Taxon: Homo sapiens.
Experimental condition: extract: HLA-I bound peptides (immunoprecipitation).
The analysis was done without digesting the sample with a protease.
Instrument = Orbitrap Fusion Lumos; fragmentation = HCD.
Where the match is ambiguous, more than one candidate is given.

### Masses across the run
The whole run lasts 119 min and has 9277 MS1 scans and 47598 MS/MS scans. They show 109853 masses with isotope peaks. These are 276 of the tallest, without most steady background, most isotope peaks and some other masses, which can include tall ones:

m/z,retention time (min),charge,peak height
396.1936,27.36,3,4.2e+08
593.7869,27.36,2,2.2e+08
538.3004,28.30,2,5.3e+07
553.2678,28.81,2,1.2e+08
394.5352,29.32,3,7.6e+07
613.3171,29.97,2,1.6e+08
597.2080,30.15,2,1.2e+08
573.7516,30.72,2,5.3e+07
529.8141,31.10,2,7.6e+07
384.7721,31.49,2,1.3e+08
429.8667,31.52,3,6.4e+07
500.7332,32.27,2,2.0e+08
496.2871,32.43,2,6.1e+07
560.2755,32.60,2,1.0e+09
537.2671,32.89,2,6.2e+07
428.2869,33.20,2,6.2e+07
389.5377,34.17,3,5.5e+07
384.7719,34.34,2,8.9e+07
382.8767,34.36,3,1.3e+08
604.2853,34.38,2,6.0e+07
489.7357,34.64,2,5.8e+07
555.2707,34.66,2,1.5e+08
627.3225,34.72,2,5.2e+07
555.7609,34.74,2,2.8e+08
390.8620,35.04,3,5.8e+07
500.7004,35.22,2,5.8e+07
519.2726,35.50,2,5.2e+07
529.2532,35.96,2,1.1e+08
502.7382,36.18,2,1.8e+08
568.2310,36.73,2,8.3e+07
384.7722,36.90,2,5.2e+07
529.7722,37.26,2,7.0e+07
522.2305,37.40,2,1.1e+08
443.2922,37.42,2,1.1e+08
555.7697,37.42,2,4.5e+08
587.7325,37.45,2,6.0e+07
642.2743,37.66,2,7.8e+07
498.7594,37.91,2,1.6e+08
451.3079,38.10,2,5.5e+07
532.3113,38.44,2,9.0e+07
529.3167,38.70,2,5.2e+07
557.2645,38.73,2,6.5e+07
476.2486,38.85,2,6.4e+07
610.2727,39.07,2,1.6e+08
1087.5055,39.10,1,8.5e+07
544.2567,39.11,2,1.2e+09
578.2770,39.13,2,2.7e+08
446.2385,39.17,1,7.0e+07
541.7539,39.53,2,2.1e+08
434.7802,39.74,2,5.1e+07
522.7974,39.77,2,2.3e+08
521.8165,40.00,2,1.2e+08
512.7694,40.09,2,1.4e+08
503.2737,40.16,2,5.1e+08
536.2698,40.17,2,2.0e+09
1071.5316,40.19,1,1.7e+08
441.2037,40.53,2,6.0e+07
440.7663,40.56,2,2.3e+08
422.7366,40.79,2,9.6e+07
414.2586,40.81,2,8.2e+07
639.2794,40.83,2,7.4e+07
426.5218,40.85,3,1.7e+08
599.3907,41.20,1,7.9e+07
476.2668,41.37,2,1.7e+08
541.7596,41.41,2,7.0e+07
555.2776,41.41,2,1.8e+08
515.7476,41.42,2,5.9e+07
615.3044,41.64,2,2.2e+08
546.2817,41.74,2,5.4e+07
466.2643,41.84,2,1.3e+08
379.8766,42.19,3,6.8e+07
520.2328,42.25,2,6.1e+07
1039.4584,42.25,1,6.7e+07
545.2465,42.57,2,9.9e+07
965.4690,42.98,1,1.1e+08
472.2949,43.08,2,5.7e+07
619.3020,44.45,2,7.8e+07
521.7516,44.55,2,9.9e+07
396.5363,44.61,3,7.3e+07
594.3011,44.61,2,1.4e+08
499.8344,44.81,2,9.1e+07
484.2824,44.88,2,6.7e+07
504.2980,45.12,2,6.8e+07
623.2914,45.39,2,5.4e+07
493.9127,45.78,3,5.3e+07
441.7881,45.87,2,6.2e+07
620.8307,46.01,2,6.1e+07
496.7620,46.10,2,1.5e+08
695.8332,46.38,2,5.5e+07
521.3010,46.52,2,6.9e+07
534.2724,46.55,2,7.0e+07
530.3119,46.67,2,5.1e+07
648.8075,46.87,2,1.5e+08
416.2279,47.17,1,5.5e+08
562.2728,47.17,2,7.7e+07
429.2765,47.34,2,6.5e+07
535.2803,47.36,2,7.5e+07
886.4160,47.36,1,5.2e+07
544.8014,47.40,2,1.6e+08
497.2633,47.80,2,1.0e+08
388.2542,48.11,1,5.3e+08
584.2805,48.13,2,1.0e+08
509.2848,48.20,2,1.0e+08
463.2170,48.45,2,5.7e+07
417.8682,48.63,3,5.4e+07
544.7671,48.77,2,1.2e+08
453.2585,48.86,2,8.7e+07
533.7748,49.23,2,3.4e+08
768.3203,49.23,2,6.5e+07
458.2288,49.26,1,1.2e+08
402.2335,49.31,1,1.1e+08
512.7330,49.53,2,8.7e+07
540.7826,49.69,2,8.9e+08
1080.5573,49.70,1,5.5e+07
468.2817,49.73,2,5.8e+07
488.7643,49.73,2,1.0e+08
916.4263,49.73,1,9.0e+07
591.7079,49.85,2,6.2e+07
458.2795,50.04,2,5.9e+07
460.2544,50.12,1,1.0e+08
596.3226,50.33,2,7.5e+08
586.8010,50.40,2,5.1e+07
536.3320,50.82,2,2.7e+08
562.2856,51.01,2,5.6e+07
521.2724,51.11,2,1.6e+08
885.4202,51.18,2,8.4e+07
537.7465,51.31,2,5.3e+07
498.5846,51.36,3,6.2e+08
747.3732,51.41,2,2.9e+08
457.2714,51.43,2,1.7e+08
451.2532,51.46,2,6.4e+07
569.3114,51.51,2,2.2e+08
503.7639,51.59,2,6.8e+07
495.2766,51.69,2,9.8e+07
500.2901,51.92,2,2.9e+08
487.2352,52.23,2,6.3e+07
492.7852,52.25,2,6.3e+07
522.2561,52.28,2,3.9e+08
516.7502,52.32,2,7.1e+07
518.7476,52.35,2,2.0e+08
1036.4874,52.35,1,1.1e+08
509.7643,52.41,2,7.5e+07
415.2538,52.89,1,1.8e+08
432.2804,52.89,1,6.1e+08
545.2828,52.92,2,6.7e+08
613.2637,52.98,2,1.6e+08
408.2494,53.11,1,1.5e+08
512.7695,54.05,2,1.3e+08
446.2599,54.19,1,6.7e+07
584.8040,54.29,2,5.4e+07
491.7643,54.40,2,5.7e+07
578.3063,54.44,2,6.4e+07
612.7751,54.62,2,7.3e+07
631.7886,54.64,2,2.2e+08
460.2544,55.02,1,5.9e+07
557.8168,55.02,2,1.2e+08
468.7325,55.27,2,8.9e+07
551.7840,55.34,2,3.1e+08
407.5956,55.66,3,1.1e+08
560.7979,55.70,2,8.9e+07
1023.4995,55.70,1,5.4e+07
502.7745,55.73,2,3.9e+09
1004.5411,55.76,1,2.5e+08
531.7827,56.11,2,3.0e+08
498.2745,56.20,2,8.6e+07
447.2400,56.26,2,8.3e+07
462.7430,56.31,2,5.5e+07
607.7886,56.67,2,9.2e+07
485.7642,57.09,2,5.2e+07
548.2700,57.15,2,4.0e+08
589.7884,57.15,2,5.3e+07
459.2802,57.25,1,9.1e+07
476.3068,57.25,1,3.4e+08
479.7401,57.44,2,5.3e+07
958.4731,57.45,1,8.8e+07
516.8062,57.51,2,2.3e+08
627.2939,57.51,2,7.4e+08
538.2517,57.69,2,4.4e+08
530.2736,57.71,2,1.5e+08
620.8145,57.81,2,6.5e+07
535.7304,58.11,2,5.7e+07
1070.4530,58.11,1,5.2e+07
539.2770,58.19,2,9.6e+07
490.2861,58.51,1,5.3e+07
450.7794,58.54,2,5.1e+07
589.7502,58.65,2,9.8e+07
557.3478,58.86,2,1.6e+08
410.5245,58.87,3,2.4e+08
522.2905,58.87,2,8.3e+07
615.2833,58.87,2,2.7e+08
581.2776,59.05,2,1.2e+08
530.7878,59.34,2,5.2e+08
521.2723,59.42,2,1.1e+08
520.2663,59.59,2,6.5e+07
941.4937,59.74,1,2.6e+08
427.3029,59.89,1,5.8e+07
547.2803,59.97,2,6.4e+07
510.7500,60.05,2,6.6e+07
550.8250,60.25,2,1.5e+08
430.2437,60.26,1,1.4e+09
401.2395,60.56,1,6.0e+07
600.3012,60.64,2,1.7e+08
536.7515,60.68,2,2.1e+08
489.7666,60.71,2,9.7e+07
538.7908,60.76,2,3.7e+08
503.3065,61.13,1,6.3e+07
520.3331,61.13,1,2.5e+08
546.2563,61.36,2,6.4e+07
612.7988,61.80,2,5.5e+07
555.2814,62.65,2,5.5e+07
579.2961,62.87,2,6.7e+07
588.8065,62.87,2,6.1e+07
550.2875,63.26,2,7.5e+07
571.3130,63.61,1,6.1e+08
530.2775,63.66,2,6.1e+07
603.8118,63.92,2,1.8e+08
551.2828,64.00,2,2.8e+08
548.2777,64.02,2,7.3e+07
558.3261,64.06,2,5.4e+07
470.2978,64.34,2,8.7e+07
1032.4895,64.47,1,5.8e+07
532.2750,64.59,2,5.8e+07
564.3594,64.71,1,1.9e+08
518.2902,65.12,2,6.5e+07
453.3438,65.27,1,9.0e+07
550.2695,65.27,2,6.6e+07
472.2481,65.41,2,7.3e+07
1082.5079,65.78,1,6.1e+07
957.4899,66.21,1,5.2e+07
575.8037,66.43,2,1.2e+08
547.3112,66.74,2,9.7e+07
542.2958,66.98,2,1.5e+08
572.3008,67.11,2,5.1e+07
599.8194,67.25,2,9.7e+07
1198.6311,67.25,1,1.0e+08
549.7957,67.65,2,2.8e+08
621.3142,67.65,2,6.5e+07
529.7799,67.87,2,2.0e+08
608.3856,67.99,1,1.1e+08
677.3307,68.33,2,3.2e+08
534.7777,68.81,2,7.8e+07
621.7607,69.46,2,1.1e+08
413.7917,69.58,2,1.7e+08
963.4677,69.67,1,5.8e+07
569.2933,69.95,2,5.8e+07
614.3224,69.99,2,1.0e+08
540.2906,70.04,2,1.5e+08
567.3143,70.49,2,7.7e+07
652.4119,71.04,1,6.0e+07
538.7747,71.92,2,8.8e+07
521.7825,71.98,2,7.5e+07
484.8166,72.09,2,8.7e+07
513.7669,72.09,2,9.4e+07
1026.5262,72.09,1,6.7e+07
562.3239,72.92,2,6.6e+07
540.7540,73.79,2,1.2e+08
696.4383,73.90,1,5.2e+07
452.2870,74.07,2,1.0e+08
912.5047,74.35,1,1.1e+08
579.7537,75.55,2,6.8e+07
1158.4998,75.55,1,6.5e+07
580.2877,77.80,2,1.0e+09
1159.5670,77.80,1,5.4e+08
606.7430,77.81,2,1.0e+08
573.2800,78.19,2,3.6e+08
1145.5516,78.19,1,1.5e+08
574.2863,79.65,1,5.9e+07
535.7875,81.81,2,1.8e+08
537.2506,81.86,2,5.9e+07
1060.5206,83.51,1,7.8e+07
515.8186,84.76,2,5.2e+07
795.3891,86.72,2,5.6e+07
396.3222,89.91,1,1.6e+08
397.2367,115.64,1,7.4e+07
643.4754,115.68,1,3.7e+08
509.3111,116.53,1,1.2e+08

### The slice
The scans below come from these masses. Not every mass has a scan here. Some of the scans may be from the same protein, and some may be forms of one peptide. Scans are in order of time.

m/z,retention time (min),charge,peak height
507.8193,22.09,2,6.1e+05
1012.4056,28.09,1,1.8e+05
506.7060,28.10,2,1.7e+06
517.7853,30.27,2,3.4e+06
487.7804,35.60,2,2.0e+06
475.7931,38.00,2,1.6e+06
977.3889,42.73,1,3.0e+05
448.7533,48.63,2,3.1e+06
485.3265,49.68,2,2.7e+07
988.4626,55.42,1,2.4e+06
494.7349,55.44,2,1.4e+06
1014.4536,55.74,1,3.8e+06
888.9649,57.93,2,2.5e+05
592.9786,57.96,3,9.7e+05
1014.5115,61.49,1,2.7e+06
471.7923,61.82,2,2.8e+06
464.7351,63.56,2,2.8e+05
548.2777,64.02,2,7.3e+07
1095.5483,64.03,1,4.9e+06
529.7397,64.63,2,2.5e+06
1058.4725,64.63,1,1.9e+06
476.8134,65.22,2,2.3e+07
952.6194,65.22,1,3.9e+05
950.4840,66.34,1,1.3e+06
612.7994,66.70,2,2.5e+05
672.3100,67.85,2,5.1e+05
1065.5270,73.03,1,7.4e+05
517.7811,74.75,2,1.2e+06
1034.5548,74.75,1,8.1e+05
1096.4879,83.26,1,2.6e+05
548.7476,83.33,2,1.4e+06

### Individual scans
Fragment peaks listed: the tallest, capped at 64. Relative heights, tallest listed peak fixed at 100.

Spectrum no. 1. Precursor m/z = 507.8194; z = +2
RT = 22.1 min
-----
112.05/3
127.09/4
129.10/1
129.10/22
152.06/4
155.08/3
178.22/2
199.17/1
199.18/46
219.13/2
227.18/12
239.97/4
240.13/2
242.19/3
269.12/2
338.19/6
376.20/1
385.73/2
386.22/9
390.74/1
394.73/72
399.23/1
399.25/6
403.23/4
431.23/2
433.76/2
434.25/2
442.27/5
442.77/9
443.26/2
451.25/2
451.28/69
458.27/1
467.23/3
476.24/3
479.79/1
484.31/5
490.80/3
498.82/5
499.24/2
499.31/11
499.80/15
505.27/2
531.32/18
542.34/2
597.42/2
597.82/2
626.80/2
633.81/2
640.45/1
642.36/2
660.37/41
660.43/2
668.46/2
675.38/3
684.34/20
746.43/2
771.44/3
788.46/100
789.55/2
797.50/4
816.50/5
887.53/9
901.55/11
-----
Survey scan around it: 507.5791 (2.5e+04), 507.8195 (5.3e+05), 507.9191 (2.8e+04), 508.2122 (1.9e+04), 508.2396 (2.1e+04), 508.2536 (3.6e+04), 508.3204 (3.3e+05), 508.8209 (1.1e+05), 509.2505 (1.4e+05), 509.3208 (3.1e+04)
Proposed peptide: IIKEKRDL (prob. 0.95)
Fragment annotation:
199.18 → a2
227.18 → b2
242.19 → internal IK
385.73 → y6-H2O^2+
386.22 → y6-NH3^2+
394.73 → y6^2+
403.23 → y3
433.76 → b7-NH3^2+
442.27 → b7^2+
451.28 → y7^2+
484.31 → b4
531.32 → y4
542.34 → internal KEKR
642.36 → y5-H2O
660.37 → y5
771.44 → y6-NH3
788.46 → y6
901.55 → y7
Probable second peptide in the scan: KALRKAESL, charge 2, m/z 508.32; its peaks: y2 219.13, b5 597.42, b6 668.46, b7 797.50, y7 816.50, y8 887.53

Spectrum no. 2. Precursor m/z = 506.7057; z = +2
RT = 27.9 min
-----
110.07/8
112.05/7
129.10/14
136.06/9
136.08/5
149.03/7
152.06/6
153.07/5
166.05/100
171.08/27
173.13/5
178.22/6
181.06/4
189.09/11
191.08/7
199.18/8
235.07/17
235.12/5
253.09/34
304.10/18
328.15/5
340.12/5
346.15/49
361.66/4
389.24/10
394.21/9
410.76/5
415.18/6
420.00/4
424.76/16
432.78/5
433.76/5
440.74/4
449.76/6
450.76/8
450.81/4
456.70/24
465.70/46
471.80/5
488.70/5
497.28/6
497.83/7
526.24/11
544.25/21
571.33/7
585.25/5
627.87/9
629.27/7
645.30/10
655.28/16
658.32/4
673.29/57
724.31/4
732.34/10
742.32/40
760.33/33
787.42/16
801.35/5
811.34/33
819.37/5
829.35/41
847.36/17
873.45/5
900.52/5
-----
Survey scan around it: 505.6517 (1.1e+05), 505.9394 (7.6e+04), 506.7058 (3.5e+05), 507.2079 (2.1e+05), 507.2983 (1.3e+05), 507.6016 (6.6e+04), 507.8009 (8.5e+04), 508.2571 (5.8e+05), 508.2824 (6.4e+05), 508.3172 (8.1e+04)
Proposed peptide: (-17.03)-QPHPTESSM(+15.99) (prob. 0.99)
Fragment annotation:
110.07 → imm H
166.05 → y1
189.09 → y2-CH4SO
191.08 → b2-H2O
235.07 → y2-H2O
235.12 → internal PH
253.09 → y2
328.15 → b6-H2O^2+
340.12 → y3
346.15 → b3
415.18 → b8-H2O^2+
526.24 → b5-H2O
544.25 → b5
645.30 → a6
655.28 → b6-H2O
673.29 → b6
732.34 → a7
742.32 → b7-H2O
760.33 → b7
819.37 → a8
829.35 → b8-H2O
847.36 → b8

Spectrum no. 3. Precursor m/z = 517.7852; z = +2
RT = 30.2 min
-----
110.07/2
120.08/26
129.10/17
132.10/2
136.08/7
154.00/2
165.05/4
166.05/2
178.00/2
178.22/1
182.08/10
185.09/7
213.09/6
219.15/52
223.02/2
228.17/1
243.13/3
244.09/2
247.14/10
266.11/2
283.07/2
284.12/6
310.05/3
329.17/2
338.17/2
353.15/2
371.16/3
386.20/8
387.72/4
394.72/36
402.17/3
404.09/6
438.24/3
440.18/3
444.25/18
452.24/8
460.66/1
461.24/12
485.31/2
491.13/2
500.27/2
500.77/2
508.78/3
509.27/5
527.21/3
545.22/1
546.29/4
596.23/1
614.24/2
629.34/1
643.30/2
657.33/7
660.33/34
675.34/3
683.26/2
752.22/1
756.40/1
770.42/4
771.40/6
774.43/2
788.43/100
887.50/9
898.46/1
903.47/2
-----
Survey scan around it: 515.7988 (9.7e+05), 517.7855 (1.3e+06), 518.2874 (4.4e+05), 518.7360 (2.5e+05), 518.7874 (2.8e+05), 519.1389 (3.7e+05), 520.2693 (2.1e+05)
Proposed peptide: FVKNREEL (prob. 0.99)
Fragment annotation:
120.08 → imm F
132.10 → y1
219.15 → a2
228.17 → internal VK
243.13 → y2-H2O
247.14 → b2
386.20 → y6-NH3^2+
387.72 → b6^2+
394.72 → y6^2+
444.25 → y7^2+
452.24 → b7^2+
508.78 → precursor-H2O^2+
509.27 → precursor-NH3^2+
546.29 → y4
643.30 → y5-NH3
660.33 → y5
770.42 → y6-H2O
771.40 → y6-NH3
774.43 → b6
788.43 → y6
887.50 → y7
903.47 → b7

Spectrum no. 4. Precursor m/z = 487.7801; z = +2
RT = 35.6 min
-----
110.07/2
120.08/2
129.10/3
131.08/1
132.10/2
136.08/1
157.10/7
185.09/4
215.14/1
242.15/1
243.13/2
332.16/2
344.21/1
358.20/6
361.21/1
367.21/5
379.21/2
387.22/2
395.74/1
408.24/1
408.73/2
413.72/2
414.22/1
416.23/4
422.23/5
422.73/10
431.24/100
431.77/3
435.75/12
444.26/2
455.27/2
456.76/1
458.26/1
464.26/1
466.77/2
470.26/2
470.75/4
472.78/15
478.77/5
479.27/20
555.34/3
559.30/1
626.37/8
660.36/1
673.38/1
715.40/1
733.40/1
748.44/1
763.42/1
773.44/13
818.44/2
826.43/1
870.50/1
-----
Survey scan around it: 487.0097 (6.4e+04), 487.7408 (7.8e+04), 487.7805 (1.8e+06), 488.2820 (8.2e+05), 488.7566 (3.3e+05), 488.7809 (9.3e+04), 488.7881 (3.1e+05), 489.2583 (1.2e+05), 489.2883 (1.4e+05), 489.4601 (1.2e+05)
Proposed peptide: SPFARRQL (prob. 0.95)
Fragment annotation:
120.08 → imm F
132.10 → y1
157.10 → a2
185.09 → b2
242.15 → y2-H2O
243.13 → y2-NH3
332.16 → b3
358.20 → b6^2+
387.22 → y6-NH3^2+
395.74 → y6^2+
413.72 → b7-NH3^2+
422.23 → b7^2+
435.75 → y7-NH3^2+
444.26 → y7^2+
478.77 → precursor-H2O^2+
479.27 → precursor-NH3^2+
555.34 → y4-NH3
559.30 → b5
626.37 → y5-NH3
715.40 → b6
773.44 → y6-NH3
826.43 → b7-NH3
870.50 → y7-NH3

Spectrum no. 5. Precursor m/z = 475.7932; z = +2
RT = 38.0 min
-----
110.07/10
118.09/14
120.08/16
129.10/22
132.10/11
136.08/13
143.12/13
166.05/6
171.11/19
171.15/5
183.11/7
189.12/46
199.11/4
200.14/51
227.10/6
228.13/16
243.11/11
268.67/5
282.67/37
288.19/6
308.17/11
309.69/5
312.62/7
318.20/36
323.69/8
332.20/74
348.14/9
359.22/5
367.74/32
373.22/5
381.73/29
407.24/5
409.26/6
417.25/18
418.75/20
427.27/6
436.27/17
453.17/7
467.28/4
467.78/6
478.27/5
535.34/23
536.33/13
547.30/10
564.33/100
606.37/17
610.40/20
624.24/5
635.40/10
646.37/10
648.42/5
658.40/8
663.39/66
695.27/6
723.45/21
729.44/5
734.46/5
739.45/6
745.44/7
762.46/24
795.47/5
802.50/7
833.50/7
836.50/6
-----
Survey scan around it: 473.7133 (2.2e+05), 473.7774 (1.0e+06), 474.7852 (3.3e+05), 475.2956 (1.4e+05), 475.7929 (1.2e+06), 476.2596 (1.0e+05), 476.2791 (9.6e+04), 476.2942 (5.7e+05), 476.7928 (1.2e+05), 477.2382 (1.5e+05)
Proposed peptide: NLKAHVVAV (prob. 0.99)
Fragment annotation:
110.07 → imm H
118.09 → y1
171.11 → y2-H2O
189.12 → y2
200.14 → a2
228.13 → b2
282.67 → b5^2+
288.19 → y3
308.17 → internal AHV
323.69 → b6-NH3^2+
332.20 → b6^2+
373.22 → b7-NH3^2+
381.73 → b7^2+
407.24 → internal AHVV
409.26 → b4-H2O
417.25 → b8^2+
427.27 → b4
436.27 → internal KAHV
467.28 → precursor-NH3^2+
536.33 → a5
547.30 → b5-NH3
564.33 → b5
646.37 → b6-NH3
663.39 → b6
723.45 → y7
734.46 → a7
745.44 → b7-NH3
762.46 → b7
833.50 → b8

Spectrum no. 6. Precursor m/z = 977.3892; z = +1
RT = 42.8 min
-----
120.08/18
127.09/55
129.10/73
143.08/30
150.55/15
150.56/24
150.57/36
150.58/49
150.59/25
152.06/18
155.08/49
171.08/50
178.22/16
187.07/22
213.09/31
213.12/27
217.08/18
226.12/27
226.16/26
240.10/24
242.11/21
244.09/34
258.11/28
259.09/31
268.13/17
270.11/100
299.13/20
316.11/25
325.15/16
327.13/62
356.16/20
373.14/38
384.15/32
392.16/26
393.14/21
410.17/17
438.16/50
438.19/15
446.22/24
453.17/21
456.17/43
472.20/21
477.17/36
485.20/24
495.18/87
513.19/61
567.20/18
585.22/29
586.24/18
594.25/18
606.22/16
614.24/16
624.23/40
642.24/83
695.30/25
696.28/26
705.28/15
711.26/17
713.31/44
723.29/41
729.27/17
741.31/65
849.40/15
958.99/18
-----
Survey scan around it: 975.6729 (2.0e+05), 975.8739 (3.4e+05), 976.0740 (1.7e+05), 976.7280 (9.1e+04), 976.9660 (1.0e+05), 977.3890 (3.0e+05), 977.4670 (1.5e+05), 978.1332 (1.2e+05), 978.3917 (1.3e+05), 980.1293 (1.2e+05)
Proposed peptide: GPDGGEEVSM (prob. 0.99)
Fragment annotation:
127.09 → a2
155.08 → b2
242.11 → a3
244.09 → internal GGE
270.11 → b3
299.13 → a4
316.11 → internal GEE
327.13 → b4
356.16 → a5
373.14 → internal GGEE
384.15 → b5
456.17 → internal PDGGE
485.20 → a6
495.18 → b6-H2O
513.19 → b6
585.22 → internal PDGGEE
614.24 → a7
624.23 → b7-H2O
642.24 → b7
713.31 → a8
723.29 → b8-H2O
741.31 → b8

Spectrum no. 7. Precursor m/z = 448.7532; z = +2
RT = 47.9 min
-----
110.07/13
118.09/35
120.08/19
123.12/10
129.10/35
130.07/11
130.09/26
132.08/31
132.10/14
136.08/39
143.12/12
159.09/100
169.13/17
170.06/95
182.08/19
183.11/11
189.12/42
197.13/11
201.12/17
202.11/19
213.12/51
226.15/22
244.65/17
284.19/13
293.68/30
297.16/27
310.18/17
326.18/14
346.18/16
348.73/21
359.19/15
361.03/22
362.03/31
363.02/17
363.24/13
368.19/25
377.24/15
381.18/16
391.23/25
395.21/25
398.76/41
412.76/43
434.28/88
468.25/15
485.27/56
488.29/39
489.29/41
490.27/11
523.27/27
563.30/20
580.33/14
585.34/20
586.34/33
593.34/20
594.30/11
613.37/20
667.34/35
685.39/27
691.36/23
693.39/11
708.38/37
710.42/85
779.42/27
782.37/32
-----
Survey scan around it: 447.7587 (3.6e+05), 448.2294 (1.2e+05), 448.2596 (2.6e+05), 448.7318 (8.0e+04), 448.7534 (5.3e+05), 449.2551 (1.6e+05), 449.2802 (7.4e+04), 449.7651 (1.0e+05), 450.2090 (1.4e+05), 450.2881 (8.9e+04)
Proposed peptide: WPKPAQAV (prob. 0.99)
Fragment annotation:
118.09 → y1
159.09 → imm W
189.12 → y2
297.16 → internal PAQ
346.18 → b6-NH3^2+
368.19 → internal PAQA
395.21 → b3-NH3
468.25 → y5-NH3
485.27 → y5
563.30 → b5-NH3
580.33 → b5
593.34 → internal PKPAQA
613.37 → y6
691.36 → b6-NH3
693.39 → y7-NH3
708.38 → b6
710.42 → y7
779.42 → b7

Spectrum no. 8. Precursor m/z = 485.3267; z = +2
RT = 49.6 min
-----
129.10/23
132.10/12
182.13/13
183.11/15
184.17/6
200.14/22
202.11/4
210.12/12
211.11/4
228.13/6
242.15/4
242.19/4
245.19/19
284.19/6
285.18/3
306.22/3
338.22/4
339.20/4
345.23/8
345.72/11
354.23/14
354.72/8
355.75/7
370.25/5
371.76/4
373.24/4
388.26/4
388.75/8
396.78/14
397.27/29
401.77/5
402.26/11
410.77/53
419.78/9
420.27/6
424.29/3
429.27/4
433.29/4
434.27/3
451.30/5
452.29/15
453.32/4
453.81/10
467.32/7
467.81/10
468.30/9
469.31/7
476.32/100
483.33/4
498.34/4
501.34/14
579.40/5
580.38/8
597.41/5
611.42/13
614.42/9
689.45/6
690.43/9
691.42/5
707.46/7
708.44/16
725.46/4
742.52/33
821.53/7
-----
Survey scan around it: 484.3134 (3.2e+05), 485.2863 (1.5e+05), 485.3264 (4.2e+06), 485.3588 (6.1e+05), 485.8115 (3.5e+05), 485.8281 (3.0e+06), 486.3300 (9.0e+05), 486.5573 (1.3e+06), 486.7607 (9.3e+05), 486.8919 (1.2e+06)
Proposed peptide: QVKIKQLL (prob. 0.99)
Fragment annotation:
132.10 → y1
200.14 → a2
210.12 → b2-H2O
211.11 → b2-NH3
228.13 → b2
242.15 → internal QL
242.19 → internal KI
245.19 → y2
338.22 → b3-H2O
339.20 → b3-NH3
354.23 → b6-H2O^2+
354.72 → b6-NH3^2+
370.25 → internal IKQ
371.76 → y6^2+
373.24 → y3
410.77 → b7-H2O^2+
419.78 → b7^2+
451.30 → b4-H2O
452.29 → b4-NH3
469.31 → b4
476.32 → precursor-H2O^2+
483.33 → y4-H2O
498.34 → internal KIKQ
501.34 → y4
579.40 → b5-H2O
580.38 → b5-NH3
597.41 → b5
614.42 → y5
707.46 → b6-H2O
708.44 → b6-NH3
725.46 → b6
742.52 → y6
821.53 → b7-NH3

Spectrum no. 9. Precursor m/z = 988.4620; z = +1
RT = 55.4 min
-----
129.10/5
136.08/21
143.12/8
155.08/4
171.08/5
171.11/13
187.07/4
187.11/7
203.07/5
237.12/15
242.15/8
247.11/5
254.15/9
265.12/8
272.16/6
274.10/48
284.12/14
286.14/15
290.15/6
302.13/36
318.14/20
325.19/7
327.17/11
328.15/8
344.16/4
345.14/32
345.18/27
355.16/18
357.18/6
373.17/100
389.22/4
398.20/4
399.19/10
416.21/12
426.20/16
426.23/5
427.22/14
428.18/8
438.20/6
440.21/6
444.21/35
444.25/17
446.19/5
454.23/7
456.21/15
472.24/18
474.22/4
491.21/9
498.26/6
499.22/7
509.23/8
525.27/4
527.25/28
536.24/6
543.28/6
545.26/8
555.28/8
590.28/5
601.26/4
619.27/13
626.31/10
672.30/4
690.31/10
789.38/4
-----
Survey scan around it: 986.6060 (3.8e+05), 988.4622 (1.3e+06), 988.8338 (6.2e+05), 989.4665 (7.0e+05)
Proposed peptide: VSDAVATYY (prob. 0.99)
Fragment annotation:
136.08 → imm Y
187.11 → b2
242.15 → internal AVA
254.15 → internal VAT-H2O
272.16 → internal VAT
274.10 → internal SDA
286.14 → internal DAV
302.13 → b3
345.14 → y2
345.18 → a4
355.16 → b4-H2O
357.18 → internal DAVA
373.17 → b4
428.18 → y3-H2O
444.25 → a5
446.19 → y3
454.23 → b5-H2O
472.24 → b5
499.22 → y4-H2O
525.27 → b6-H2O
543.28 → b6
626.31 → b7-H2O
789.38 → b8-H2O

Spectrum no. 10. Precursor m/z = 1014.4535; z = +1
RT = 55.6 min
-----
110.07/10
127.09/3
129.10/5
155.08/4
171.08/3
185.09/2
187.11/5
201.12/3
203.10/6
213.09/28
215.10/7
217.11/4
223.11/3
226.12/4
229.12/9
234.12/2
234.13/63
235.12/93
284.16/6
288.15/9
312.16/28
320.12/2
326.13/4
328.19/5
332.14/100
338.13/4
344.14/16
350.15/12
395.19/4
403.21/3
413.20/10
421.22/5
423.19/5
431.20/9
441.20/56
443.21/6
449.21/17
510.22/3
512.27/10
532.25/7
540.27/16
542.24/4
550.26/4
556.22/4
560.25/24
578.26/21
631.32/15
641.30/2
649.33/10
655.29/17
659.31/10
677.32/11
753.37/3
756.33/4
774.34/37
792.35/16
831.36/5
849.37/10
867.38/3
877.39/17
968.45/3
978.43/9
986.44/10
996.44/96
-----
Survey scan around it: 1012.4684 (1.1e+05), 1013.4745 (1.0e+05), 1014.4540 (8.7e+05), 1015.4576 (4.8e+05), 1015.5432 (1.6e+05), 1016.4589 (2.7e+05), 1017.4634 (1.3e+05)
Proposed peptide: HPDVEVDGF (prob. 0.99)
Fragment annotation:
110.07 → imm H
185.09 → internal PD-CO
187.11 → internal DV-CO
201.12 → internal VE-CO
213.09 → internal PD
215.10 → internal DV
223.11 → y2
229.12 → internal VE
235.12 → b2
312.16 → internal PDV
320.12 → y3-H2O
326.13 → internal DVE-H2O
328.19 → internal VEV
338.13 → y3
344.14 → internal DVE
350.15 → b3
421.22 → a4
431.20 → b4-H2O
441.20 → internal PDVE
443.21 → internal DVEV
449.21 → b4
540.27 → internal PDVEV
550.26 → a5
560.25 → b5-H2O
578.26 → b5
649.33 → a6
655.29 → internal PDVEVD
659.31 → b6-H2O
677.32 → b6
774.34 → b7-H2O
792.35 → b7
831.36 → b8-H2O
849.37 → b8
877.39 → y8
996.44 → precursor-H2O

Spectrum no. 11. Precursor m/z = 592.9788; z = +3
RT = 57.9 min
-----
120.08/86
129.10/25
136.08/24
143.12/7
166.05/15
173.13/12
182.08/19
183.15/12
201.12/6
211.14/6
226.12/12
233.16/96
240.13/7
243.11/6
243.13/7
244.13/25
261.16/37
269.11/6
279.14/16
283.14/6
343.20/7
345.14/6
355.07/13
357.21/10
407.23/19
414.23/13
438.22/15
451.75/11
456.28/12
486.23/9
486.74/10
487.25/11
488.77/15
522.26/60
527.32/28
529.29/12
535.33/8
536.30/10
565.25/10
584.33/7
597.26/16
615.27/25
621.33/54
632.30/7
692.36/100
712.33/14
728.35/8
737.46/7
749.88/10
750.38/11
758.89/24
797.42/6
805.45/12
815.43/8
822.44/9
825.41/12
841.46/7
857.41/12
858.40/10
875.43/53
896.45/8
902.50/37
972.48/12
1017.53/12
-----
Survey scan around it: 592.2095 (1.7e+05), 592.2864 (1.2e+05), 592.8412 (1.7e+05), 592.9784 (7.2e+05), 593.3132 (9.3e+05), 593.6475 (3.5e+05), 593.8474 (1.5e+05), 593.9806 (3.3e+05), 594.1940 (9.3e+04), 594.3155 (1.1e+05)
Proposed peptide: FLENQKDPLAVDKIM(+15.99) (prob. 0.99)
Fragment annotation:
120.08 → imm F
166.05 → y1
183.15 → internal PL-CO
211.14 → internal PL
233.16 → a2
243.11 → internal NQ
243.13 → internal LE
244.13 → internal KD
261.16 → b2
279.14 → y2
343.20 → internal VDK
357.21 → internal DKI
407.23 → y3
414.23 → internal AVDK
438.22 → b7^2+
451.75 → y8^2+
456.28 → internal VDKI
486.23 → b4-H2O
486.74 → b8^2+
487.25 → b8^2+ iso1
522.26 → y4
615.27 → b5-NH3
621.33 → y5
632.30 → b5
692.36 → y6
749.88 → y13-H2O^2+
750.38 → y13-H2O^2+ iso1
758.89 → y13^2+
805.45 → y7
815.43 → y14^2+
857.41 → b7-H2O
858.40 → b7-NH3
875.43 → b7
902.50 → y8
972.48 → b8
1017.53 → y9

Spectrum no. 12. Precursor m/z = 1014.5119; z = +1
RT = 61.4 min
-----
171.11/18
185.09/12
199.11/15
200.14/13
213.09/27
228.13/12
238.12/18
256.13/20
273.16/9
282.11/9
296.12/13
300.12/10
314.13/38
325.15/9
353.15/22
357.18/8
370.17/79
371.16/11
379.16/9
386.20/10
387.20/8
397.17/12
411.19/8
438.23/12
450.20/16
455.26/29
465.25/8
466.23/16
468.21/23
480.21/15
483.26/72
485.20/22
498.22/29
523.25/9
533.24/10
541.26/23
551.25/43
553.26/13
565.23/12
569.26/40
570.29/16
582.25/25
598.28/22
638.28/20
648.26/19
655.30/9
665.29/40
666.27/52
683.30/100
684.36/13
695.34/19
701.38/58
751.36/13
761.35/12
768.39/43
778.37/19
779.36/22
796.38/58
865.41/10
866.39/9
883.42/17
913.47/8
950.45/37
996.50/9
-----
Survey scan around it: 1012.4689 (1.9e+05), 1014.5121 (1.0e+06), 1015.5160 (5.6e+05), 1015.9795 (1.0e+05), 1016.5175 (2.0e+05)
Proposed peptide: TPDPSANISL (prob. 0.99)
Fragment annotation:
171.11 → a2
185.09 → internal PS
199.11 → b2
200.14 → internal NI-CO
213.09 → internal PD
228.13 → internal NI
238.12 → internal PSA-H2O
256.13 → internal PSA
282.11 → internal DPS-H2O
300.12 → internal DPS
314.13 → b3
370.17 → internal PSAN
371.16 → internal DPSA
386.20 → internal SANI
397.17 → internal PDPS
411.19 → b4
468.21 → internal PDPSA
480.21 → b5-H2O
483.26 → internal PSANI
498.22 → b5
541.26 → a6
551.25 → b6-H2O
569.26 → b6
570.29 → internal PSANIS
582.25 → internal PDPSAN
655.30 → a7
665.29 → b7-H2O
666.27 → b7-NH3
683.30 → b7
684.36 → y7-NH3
701.38 → y7
768.39 → a8
778.37 → b8-H2O
779.36 → b8-NH3
796.38 → b8
865.41 → b9-H2O
866.39 → b9-NH3
883.42 → b9
913.47 → y9
996.50 → precursor-H2O

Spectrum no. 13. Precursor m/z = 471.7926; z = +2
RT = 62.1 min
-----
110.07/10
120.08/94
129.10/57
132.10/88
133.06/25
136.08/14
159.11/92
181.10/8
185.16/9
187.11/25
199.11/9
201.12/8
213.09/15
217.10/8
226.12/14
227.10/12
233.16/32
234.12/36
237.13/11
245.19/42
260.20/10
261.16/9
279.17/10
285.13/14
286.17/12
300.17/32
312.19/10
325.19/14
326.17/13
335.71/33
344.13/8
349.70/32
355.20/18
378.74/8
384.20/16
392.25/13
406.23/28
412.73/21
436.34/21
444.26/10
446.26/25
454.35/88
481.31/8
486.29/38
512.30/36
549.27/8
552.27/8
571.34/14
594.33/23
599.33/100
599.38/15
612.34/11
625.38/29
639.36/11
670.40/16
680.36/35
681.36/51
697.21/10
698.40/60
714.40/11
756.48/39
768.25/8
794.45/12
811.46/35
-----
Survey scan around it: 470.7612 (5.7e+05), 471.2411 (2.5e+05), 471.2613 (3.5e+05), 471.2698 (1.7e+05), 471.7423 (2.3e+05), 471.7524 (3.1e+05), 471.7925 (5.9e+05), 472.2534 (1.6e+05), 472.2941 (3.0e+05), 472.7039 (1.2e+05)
Proposed peptide: SVKFHVLL (prob. 0.98)
Fragment annotation:
110.07 → imm H
120.08 → imm F
132.10 → y1
159.11 → a2
187.11 → b2
237.13 → internal HV
245.19 → y2
285.13 → internal FH
300.17 → b5^2+
349.70 → b6^2+
378.74 → y6^2+
384.20 → internal FHV
444.26 → b4-H2O
481.31 → y4
512.30 → internal VKFH
571.34 → a5
599.33 → b5
670.40 → a6
698.40 → b6
756.48 → y6

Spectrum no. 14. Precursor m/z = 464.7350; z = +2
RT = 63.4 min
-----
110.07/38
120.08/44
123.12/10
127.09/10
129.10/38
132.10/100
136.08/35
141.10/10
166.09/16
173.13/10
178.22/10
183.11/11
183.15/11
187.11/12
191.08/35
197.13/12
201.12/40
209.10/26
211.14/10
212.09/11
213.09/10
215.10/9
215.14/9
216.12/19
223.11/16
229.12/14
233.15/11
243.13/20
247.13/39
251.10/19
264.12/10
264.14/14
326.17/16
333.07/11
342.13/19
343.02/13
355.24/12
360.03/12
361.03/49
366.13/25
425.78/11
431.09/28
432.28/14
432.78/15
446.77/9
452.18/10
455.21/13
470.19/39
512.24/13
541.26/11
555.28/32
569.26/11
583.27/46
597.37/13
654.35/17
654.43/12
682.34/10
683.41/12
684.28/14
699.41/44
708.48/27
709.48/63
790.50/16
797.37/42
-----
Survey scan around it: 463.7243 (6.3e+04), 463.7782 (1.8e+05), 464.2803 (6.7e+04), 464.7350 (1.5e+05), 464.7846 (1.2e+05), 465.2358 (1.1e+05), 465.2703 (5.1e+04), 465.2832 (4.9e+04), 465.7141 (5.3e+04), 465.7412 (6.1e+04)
Proposed peptide: LPDEGAVDL (prob. 0.99)
Fragment annotation:
132.10 → y1
183.15 → a2
211.14 → b2
229.12 → y2-H2O
247.13 → y2
326.17 → b3
342.13 → internal PDE
455.21 → b4
470.19 → internal PDEGA
512.24 → b5
555.28 → a6
569.26 → internal PDEGAV
583.27 → b6
654.35 → a7
682.34 → b7
797.37 → b8

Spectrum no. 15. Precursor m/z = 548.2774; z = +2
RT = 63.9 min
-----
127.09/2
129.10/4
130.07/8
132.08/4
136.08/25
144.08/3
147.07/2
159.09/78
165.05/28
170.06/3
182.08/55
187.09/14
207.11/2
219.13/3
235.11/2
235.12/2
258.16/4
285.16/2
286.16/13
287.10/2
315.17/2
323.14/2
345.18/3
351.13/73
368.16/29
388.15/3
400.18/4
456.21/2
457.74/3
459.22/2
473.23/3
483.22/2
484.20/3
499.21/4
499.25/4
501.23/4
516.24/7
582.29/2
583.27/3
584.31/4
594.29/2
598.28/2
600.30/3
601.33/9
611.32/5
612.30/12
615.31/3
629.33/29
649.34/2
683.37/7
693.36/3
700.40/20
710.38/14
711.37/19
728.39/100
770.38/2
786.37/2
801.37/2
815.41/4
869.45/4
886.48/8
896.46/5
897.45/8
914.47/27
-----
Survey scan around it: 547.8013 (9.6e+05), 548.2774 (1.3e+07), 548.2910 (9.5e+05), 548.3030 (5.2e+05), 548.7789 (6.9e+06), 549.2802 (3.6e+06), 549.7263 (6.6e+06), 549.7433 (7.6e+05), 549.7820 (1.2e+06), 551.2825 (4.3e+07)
Proposed peptide: KTDNGIVWY (prob. 0.99)
Fragment annotation:
136.08 → imm Y
159.09 → imm W
182.08 → y1
258.16 → internal VW-CO
285.16 → internal NGI
286.16 → internal VW
287.10 → internal DNG
315.17 → b6^2+
345.18 → b3
368.16 → y2
388.15 → internal TDNG
400.18 → internal DNGI
457.74 → b8^2+
459.22 → b4
499.21 → b5-NH3
516.24 → b5
601.33 → a6
611.32 → b6-H2O
612.30 → b6-NH3
629.33 → b6
700.40 → a7
710.38 → b7-H2O
711.37 → b7-NH3
728.39 → b7
886.48 → a8
896.46 → b8-H2O
897.45 → b8-NH3
914.47 → b8

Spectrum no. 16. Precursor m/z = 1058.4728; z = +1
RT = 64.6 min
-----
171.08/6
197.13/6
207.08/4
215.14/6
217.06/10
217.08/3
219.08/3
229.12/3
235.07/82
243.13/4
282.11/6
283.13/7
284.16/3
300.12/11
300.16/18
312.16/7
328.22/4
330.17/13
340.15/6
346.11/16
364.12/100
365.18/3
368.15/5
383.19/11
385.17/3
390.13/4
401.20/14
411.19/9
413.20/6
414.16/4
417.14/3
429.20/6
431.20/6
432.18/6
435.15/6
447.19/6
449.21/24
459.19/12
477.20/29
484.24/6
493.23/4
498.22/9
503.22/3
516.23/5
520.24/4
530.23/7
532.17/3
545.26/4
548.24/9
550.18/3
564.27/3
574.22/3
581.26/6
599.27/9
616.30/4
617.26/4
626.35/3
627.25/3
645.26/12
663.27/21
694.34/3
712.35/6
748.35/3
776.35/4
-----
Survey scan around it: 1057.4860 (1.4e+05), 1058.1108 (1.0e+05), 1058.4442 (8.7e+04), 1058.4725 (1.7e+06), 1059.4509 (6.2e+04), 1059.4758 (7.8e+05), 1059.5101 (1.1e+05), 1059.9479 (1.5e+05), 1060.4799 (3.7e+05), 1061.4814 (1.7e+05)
Proposed peptide: M(+15.99)SEIADLTY (prob. 0.99)
Fragment annotation:
171.08 → b2-CH4SO
197.13 → internal LT-H2O
207.08 → a2
215.14 → internal LT
217.08 → internal SE
229.12 → internal DL
235.07 → b2
243.13 → internal EI
283.13 → y2
300.12 → b3-CH4SO
300.16 → internal IAD
312.16 → internal SEI-H2O
330.17 → internal SEI
364.12 → b3
401.20 → internal SEIA
413.20 → b4-CH4SO
429.20 → internal EIAD
449.21 → a4
459.19 → b4-H2O
477.20 → b4
484.24 → b5-CH4SO
493.23 → y4-H2O
520.24 → a5
530.23 → b5-H2O
548.24 → b5
564.27 → y5-H2O
599.27 → b6-CH4SO
645.26 → b6-H2O
663.27 → b6
712.35 → b7-CH4SO
748.35 → a7
776.35 → b7

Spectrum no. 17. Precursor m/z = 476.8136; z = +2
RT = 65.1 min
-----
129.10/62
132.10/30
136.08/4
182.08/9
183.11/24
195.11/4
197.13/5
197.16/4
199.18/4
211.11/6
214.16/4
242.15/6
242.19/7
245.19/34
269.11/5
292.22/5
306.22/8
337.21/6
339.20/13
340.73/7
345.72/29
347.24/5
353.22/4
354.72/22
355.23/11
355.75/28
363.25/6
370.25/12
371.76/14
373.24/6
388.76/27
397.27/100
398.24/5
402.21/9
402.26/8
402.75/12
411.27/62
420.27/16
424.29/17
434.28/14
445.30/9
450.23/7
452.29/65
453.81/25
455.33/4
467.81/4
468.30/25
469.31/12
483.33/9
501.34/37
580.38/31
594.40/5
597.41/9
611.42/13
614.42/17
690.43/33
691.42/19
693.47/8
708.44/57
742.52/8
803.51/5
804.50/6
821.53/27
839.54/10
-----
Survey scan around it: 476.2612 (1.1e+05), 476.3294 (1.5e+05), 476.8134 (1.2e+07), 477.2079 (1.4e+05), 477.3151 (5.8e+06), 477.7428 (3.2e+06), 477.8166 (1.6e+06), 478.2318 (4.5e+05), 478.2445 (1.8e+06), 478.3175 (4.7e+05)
Compared with scan 8, this peptide measures about 17.03 Da lighter. The peaks in common include that scan's y1, y2, y3, y4, y5, y6 and y6^2+. Shifted by that mass, divided by the ion's charge: scan 8's b2 to 211.11, b4 to 452.29, b5 to 580.38, b6 to 708.44, b7^2+ to 411.27.
Proposed peptide: (-17.03)-QVKIKQLL (prob. 0.99)
Fragment annotation:
132.10 → y1
183.11 → a2
211.11 → b2
214.16 → internal QL-CO
242.15 → internal QL
242.19 → internal KI
245.19 → y2
339.20 → b3
345.72 → b6-H2O^2+
354.72 → b6^2+
355.23 → y3-H2O
363.25 → y6-NH3^2+
370.25 → internal IKQ
371.76 → y6^2+
373.24 → y3
402.26 → b7-H2O^2+
402.75 → b7-NH3^2+
411.27 → b7^2+
424.29 → a4
434.28 → b4-H2O
452.29 → b4
467.81 → precursor-H2O^2+
468.30 → precursor-NH3^2+
483.33 → y4-H2O
501.34 → y4
580.38 → b5
614.42 → y5
690.43 → b6-H2O
708.44 → b6
742.52 → y6
803.51 → b7-H2O
804.50 → b7-NH3
821.53 → b7

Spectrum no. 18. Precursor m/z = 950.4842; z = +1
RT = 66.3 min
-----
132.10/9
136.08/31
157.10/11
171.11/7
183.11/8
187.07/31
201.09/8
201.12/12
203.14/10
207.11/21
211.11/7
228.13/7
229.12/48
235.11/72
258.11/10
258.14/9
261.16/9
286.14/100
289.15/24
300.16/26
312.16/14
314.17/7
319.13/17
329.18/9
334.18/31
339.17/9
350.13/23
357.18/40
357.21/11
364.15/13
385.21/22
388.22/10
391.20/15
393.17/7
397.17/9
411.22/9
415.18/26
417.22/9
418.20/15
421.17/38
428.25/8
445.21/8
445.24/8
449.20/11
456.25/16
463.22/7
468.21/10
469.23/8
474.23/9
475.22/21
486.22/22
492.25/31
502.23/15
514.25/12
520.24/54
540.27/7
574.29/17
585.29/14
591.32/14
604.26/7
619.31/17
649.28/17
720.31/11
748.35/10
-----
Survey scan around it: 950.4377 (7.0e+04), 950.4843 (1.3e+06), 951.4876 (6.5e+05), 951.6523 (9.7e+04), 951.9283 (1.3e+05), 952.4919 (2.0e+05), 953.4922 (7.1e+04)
Proposed peptide: LNEYVEAL (prob. 0.80); alternatively YAVGEVEAL (prob. 0.10)
The fragments do not clearly separate these candidates.
Fragment annotation, taking the likeliest candidate:
132.10 → y1
136.08 → imm Y
203.14 → y2
228.13 → b2
314.17 → y3-H2O
329.18 → a3
357.18 → b3
492.25 → a4
502.23 → b4-H2O
520.24 → b4
591.32 → a5
619.31 → b5
748.35 → b6

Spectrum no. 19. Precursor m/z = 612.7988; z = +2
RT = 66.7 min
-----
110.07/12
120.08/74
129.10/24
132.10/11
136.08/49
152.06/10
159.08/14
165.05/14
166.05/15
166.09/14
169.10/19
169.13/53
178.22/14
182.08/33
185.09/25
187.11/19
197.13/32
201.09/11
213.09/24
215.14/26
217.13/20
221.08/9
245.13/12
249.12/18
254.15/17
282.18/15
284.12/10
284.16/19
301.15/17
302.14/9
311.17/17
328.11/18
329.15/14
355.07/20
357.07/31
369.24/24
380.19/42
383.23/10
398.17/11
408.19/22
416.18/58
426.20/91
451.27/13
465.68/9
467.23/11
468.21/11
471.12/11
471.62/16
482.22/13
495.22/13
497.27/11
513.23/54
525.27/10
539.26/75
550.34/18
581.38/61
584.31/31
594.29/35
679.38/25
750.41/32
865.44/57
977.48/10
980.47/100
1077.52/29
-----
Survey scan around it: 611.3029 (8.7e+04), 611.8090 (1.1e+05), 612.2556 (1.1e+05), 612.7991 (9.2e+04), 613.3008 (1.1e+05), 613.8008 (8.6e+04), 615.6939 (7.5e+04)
Proposed peptide: FPDDAEVYRL (prob. 0.99)
Fragment annotation:
120.08 → imm F
132.10 → y1
136.08 → imm Y
217.13 → a2
245.13 → b2
328.11 → internal PDD
451.27 → y3
482.22 → y8-NH3^2+
539.26 → y9^2+
550.34 → y4
679.38 → y5
750.41 → y6
865.44 → y7
980.47 → y8
1077.52 → y9

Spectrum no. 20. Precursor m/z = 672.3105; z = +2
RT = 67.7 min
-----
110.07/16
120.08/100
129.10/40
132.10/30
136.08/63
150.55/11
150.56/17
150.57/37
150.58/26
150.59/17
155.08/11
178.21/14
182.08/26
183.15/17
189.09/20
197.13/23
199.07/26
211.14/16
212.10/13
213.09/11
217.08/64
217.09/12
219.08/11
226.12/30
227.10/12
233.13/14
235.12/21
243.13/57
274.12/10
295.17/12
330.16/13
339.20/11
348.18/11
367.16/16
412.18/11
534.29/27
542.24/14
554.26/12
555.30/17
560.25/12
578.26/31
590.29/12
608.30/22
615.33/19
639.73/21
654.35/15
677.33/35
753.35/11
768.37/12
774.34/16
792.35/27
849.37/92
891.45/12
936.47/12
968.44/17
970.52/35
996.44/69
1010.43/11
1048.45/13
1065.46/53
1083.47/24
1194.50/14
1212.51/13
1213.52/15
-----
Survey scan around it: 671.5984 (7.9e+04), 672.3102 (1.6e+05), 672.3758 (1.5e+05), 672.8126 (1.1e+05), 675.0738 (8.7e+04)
Against scan 10, this peptide measures about 329.16 Da heavier. Shared peaks include that scan's b2, b5, b6, b7 and b8.
Proposed peptide: HPDVEVDGFSEL (prob. 0.99)
Fragment annotation:
110.07 → imm H
120.08 → imm F
132.10 → y1
189.09 → internal SE-CO
199.07 → internal SE-H2O
213.09 → internal PD
217.08 → internal SE
235.12 → b2
243.13 → y2-H2O
330.16 → y3-H2O
348.18 → y3
542.24 → b10^2+
560.25 → b5-H2O
578.26 → b5
677.33 → b6
774.34 → b7-H2O
792.35 → b7
849.37 → b8
968.44 → a9
996.44 → b9
1065.46 → b10-H2O
1083.47 → b10
1194.50 → b11-H2O
1212.51 → b11
1213.52 → b11 iso1

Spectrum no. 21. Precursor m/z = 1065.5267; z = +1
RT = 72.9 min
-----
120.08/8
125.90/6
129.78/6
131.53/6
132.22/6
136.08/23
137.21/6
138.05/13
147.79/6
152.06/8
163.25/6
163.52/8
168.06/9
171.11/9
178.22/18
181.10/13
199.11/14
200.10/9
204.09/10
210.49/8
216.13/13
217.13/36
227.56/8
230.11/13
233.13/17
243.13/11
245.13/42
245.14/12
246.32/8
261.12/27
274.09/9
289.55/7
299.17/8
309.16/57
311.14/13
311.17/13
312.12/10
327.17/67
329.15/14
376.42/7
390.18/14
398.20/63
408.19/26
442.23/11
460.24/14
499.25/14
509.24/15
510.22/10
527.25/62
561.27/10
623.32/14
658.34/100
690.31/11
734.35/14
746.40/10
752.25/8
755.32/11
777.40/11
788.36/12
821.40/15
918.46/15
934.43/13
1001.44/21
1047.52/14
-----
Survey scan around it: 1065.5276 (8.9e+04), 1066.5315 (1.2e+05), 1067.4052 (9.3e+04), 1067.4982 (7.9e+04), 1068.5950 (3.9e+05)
Proposed peptide: FPYPTQAEL (prob. 0.99)
Fragment annotation:
120.08 → imm F
136.08 → imm Y
217.13 → a2
243.13 → y2-H2O
245.13 → b2
309.16 → internal PTQ-H2O
311.14 → internal QAE-H2O
327.17 → internal PTQ
329.15 → internal QAE
398.20 → internal PTQA
408.19 → b3
442.23 → y4-H2O
460.24 → y4
527.25 → internal PTQAE
658.34 → y6
734.35 → b6
788.36 → b7-NH3
821.40 → y7
918.46 → y8
934.43 → b8
1047.52 → precursor-H2O

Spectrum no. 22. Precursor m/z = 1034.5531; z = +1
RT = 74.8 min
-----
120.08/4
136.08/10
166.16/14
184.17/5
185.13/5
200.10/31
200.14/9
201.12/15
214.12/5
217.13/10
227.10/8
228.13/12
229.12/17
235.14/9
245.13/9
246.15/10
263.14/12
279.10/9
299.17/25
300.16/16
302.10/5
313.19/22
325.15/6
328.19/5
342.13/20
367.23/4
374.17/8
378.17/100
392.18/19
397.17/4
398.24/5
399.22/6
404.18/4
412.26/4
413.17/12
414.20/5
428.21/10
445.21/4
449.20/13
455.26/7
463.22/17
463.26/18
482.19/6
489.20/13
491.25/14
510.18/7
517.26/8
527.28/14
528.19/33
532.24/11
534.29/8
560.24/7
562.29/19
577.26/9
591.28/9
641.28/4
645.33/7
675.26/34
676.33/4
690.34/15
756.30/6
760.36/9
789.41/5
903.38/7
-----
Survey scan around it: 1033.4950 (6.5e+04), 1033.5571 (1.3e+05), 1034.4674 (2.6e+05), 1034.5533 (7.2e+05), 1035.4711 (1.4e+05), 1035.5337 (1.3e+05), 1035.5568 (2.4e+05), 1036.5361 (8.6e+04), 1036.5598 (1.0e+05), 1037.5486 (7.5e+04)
Proposed peptide: VYDIAQVNL (prob. 0.99)
Fragment annotation:
136.08 → imm Y
228.13 → y2-H2O
235.14 → a2
246.15 → y2
263.14 → b2
299.17 → internal AQV
300.16 → internal DIA
313.19 → internal IAQ
378.17 → b3
392.18 → internal YDI
412.26 → internal IAQV
428.21 → internal DIAQ
455.26 → y4-H2O
463.22 → internal YDIA
463.26 → a4
491.25 → b4
527.28 → y5-NH3
534.29 → a5
562.29 → b5
690.34 → b6
789.41 → b7
Probable second peptide in the scan: FPEDADIDL, charge 1, m/z 1034.47; its peaks: b2 245.13, b3 374.17, b4 489.20, b5 560.24, b6 675.26

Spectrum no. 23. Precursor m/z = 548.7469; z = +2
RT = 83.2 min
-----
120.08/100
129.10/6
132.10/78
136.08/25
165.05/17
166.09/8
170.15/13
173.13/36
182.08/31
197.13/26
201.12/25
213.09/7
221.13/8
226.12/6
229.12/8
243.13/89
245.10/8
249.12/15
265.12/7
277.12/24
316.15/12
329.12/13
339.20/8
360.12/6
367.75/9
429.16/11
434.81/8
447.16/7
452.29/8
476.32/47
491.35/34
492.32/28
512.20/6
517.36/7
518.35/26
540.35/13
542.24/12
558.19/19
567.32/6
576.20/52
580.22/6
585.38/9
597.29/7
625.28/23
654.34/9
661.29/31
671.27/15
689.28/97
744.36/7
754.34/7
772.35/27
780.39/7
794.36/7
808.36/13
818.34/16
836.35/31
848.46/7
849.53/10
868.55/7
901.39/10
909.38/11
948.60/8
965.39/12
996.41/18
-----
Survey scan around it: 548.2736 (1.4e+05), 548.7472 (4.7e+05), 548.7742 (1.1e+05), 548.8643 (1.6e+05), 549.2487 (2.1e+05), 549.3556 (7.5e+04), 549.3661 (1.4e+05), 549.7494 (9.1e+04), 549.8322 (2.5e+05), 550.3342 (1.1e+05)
Proposed peptide: M(+15.99)PDSELFEL (prob. 0.99)
Fragment annotation:
120.08 → imm F
132.10 → y1
213.09 → internal PD
243.13 → y2-H2O
245.10 → b2
249.12 → internal FE-CO
277.12 → internal FE
360.12 → b3
429.16 → internal PDSE
447.16 → b4
512.20 → b5-CH4SO
542.24 → internal PDSEL
558.19 → b5-H2O
576.20 → b5
625.28 → b6-CH4SO
661.29 → a6
671.27 → b6-H2O
689.28 → b6
772.35 → b7-CH4SO
808.36 → a7
818.34 → b7-H2O
836.35 → b7
901.39 → b8-CH4SO
965.39 → b8

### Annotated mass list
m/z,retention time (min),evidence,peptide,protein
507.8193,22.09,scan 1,IIKEKRDL,DDX3X
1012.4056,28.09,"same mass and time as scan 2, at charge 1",(-17.03)-QPHPTESSM(+15.99),FLI1
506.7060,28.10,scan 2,(-17.03)-QPHPTESSM(+15.99),FLI1
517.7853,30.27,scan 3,FVKNREEL,PARP1
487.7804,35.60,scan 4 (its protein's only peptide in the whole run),SPFARRQL,TTC36 (rests on one peptide)
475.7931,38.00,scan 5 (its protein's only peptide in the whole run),NLKAHVVAV,WDCP (rests on one peptide)
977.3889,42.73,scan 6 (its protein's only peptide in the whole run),GPDGGEEVSM,KLC1 (rests on one peptide)
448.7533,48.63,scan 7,WPKPAQAV,HSD17B6
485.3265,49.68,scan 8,QVKIKQLL,FGL1
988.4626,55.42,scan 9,VSDAVATYY,POLE
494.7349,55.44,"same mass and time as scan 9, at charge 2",VSDAVATYY,POLE
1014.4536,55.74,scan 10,HPDVEVDGF,PARP1
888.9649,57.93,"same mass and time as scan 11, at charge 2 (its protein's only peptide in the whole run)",FLENQKDPLAVDKIM(+15.99),S100A10 (rests on one peptide)
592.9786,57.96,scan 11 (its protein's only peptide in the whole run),FLENQKDPLAVDKIM(+15.99),S100A10 (rests on one peptide)
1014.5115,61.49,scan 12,TPDPSANISL,PARP1
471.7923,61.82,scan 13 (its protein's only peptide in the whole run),SVKFHVLL,CHD4 (rests on one peptide)
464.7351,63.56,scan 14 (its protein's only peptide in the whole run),LPDEGAVDL,RC3H1 (rests on one peptide)
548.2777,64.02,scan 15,KTDNGIVWY,FGL1
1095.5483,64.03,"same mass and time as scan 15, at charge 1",KTDNGIVWY,FGL1
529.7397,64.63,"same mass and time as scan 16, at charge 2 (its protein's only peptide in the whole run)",M(+15.99)SEIADLTY,EPN1 (rests on one peptide)
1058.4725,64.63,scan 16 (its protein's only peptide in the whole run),M(+15.99)SEIADLTY,EPN1 (rests on one peptide)
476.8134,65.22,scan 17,(-17.03)-QVKIKQLL,FGL1
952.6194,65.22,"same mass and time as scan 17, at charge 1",(-17.03)-QVKIKQLL,FGL1
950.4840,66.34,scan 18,LNEYVEAL (uncertain),-
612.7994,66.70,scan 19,FPDDAEVYRL,ZHX2
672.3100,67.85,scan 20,HPDVEVDGFSEL,PARP1
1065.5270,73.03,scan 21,FPYPTQAEL,ZHX2
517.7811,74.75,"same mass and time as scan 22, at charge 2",VYDIAQVNL,PARP1
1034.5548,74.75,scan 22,VYDIAQVNL,PARP1
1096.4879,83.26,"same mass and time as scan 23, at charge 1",M(+15.99)PDSELFEL,POLE
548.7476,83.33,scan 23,M(+15.99)PDSELFEL,POLE

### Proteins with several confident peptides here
- Scans 3, 10, 12, 20 and 22: 5 peptides of Poly [ADP-ribose] polymerase 1 (PARP1, P09874). These scans cover residues 66-77, 163-170, 955-964 and 991-999 of its 1014 residues.
- Scans 8, 15 and 17: 2 peptides of Fibrinogen-like protein 1 (FGL1, Q08830). These scans cover residues 48-55 and 278-286 of its 312 residues.
- Scans 9 and 23: 2 peptides of DNA polymerase epsilon catalytic subunit A (POLE, Q07864). These scans cover residues 460-468 and 1024-1032 of its 2286 residues.
- Scans 19 and 21: 2 peptides of Zinc fingers and homeoboxes protein 2 (ZHX2, Q9Y6X8). These scans cover residues 284-292 and 463-472 of its 837 residues.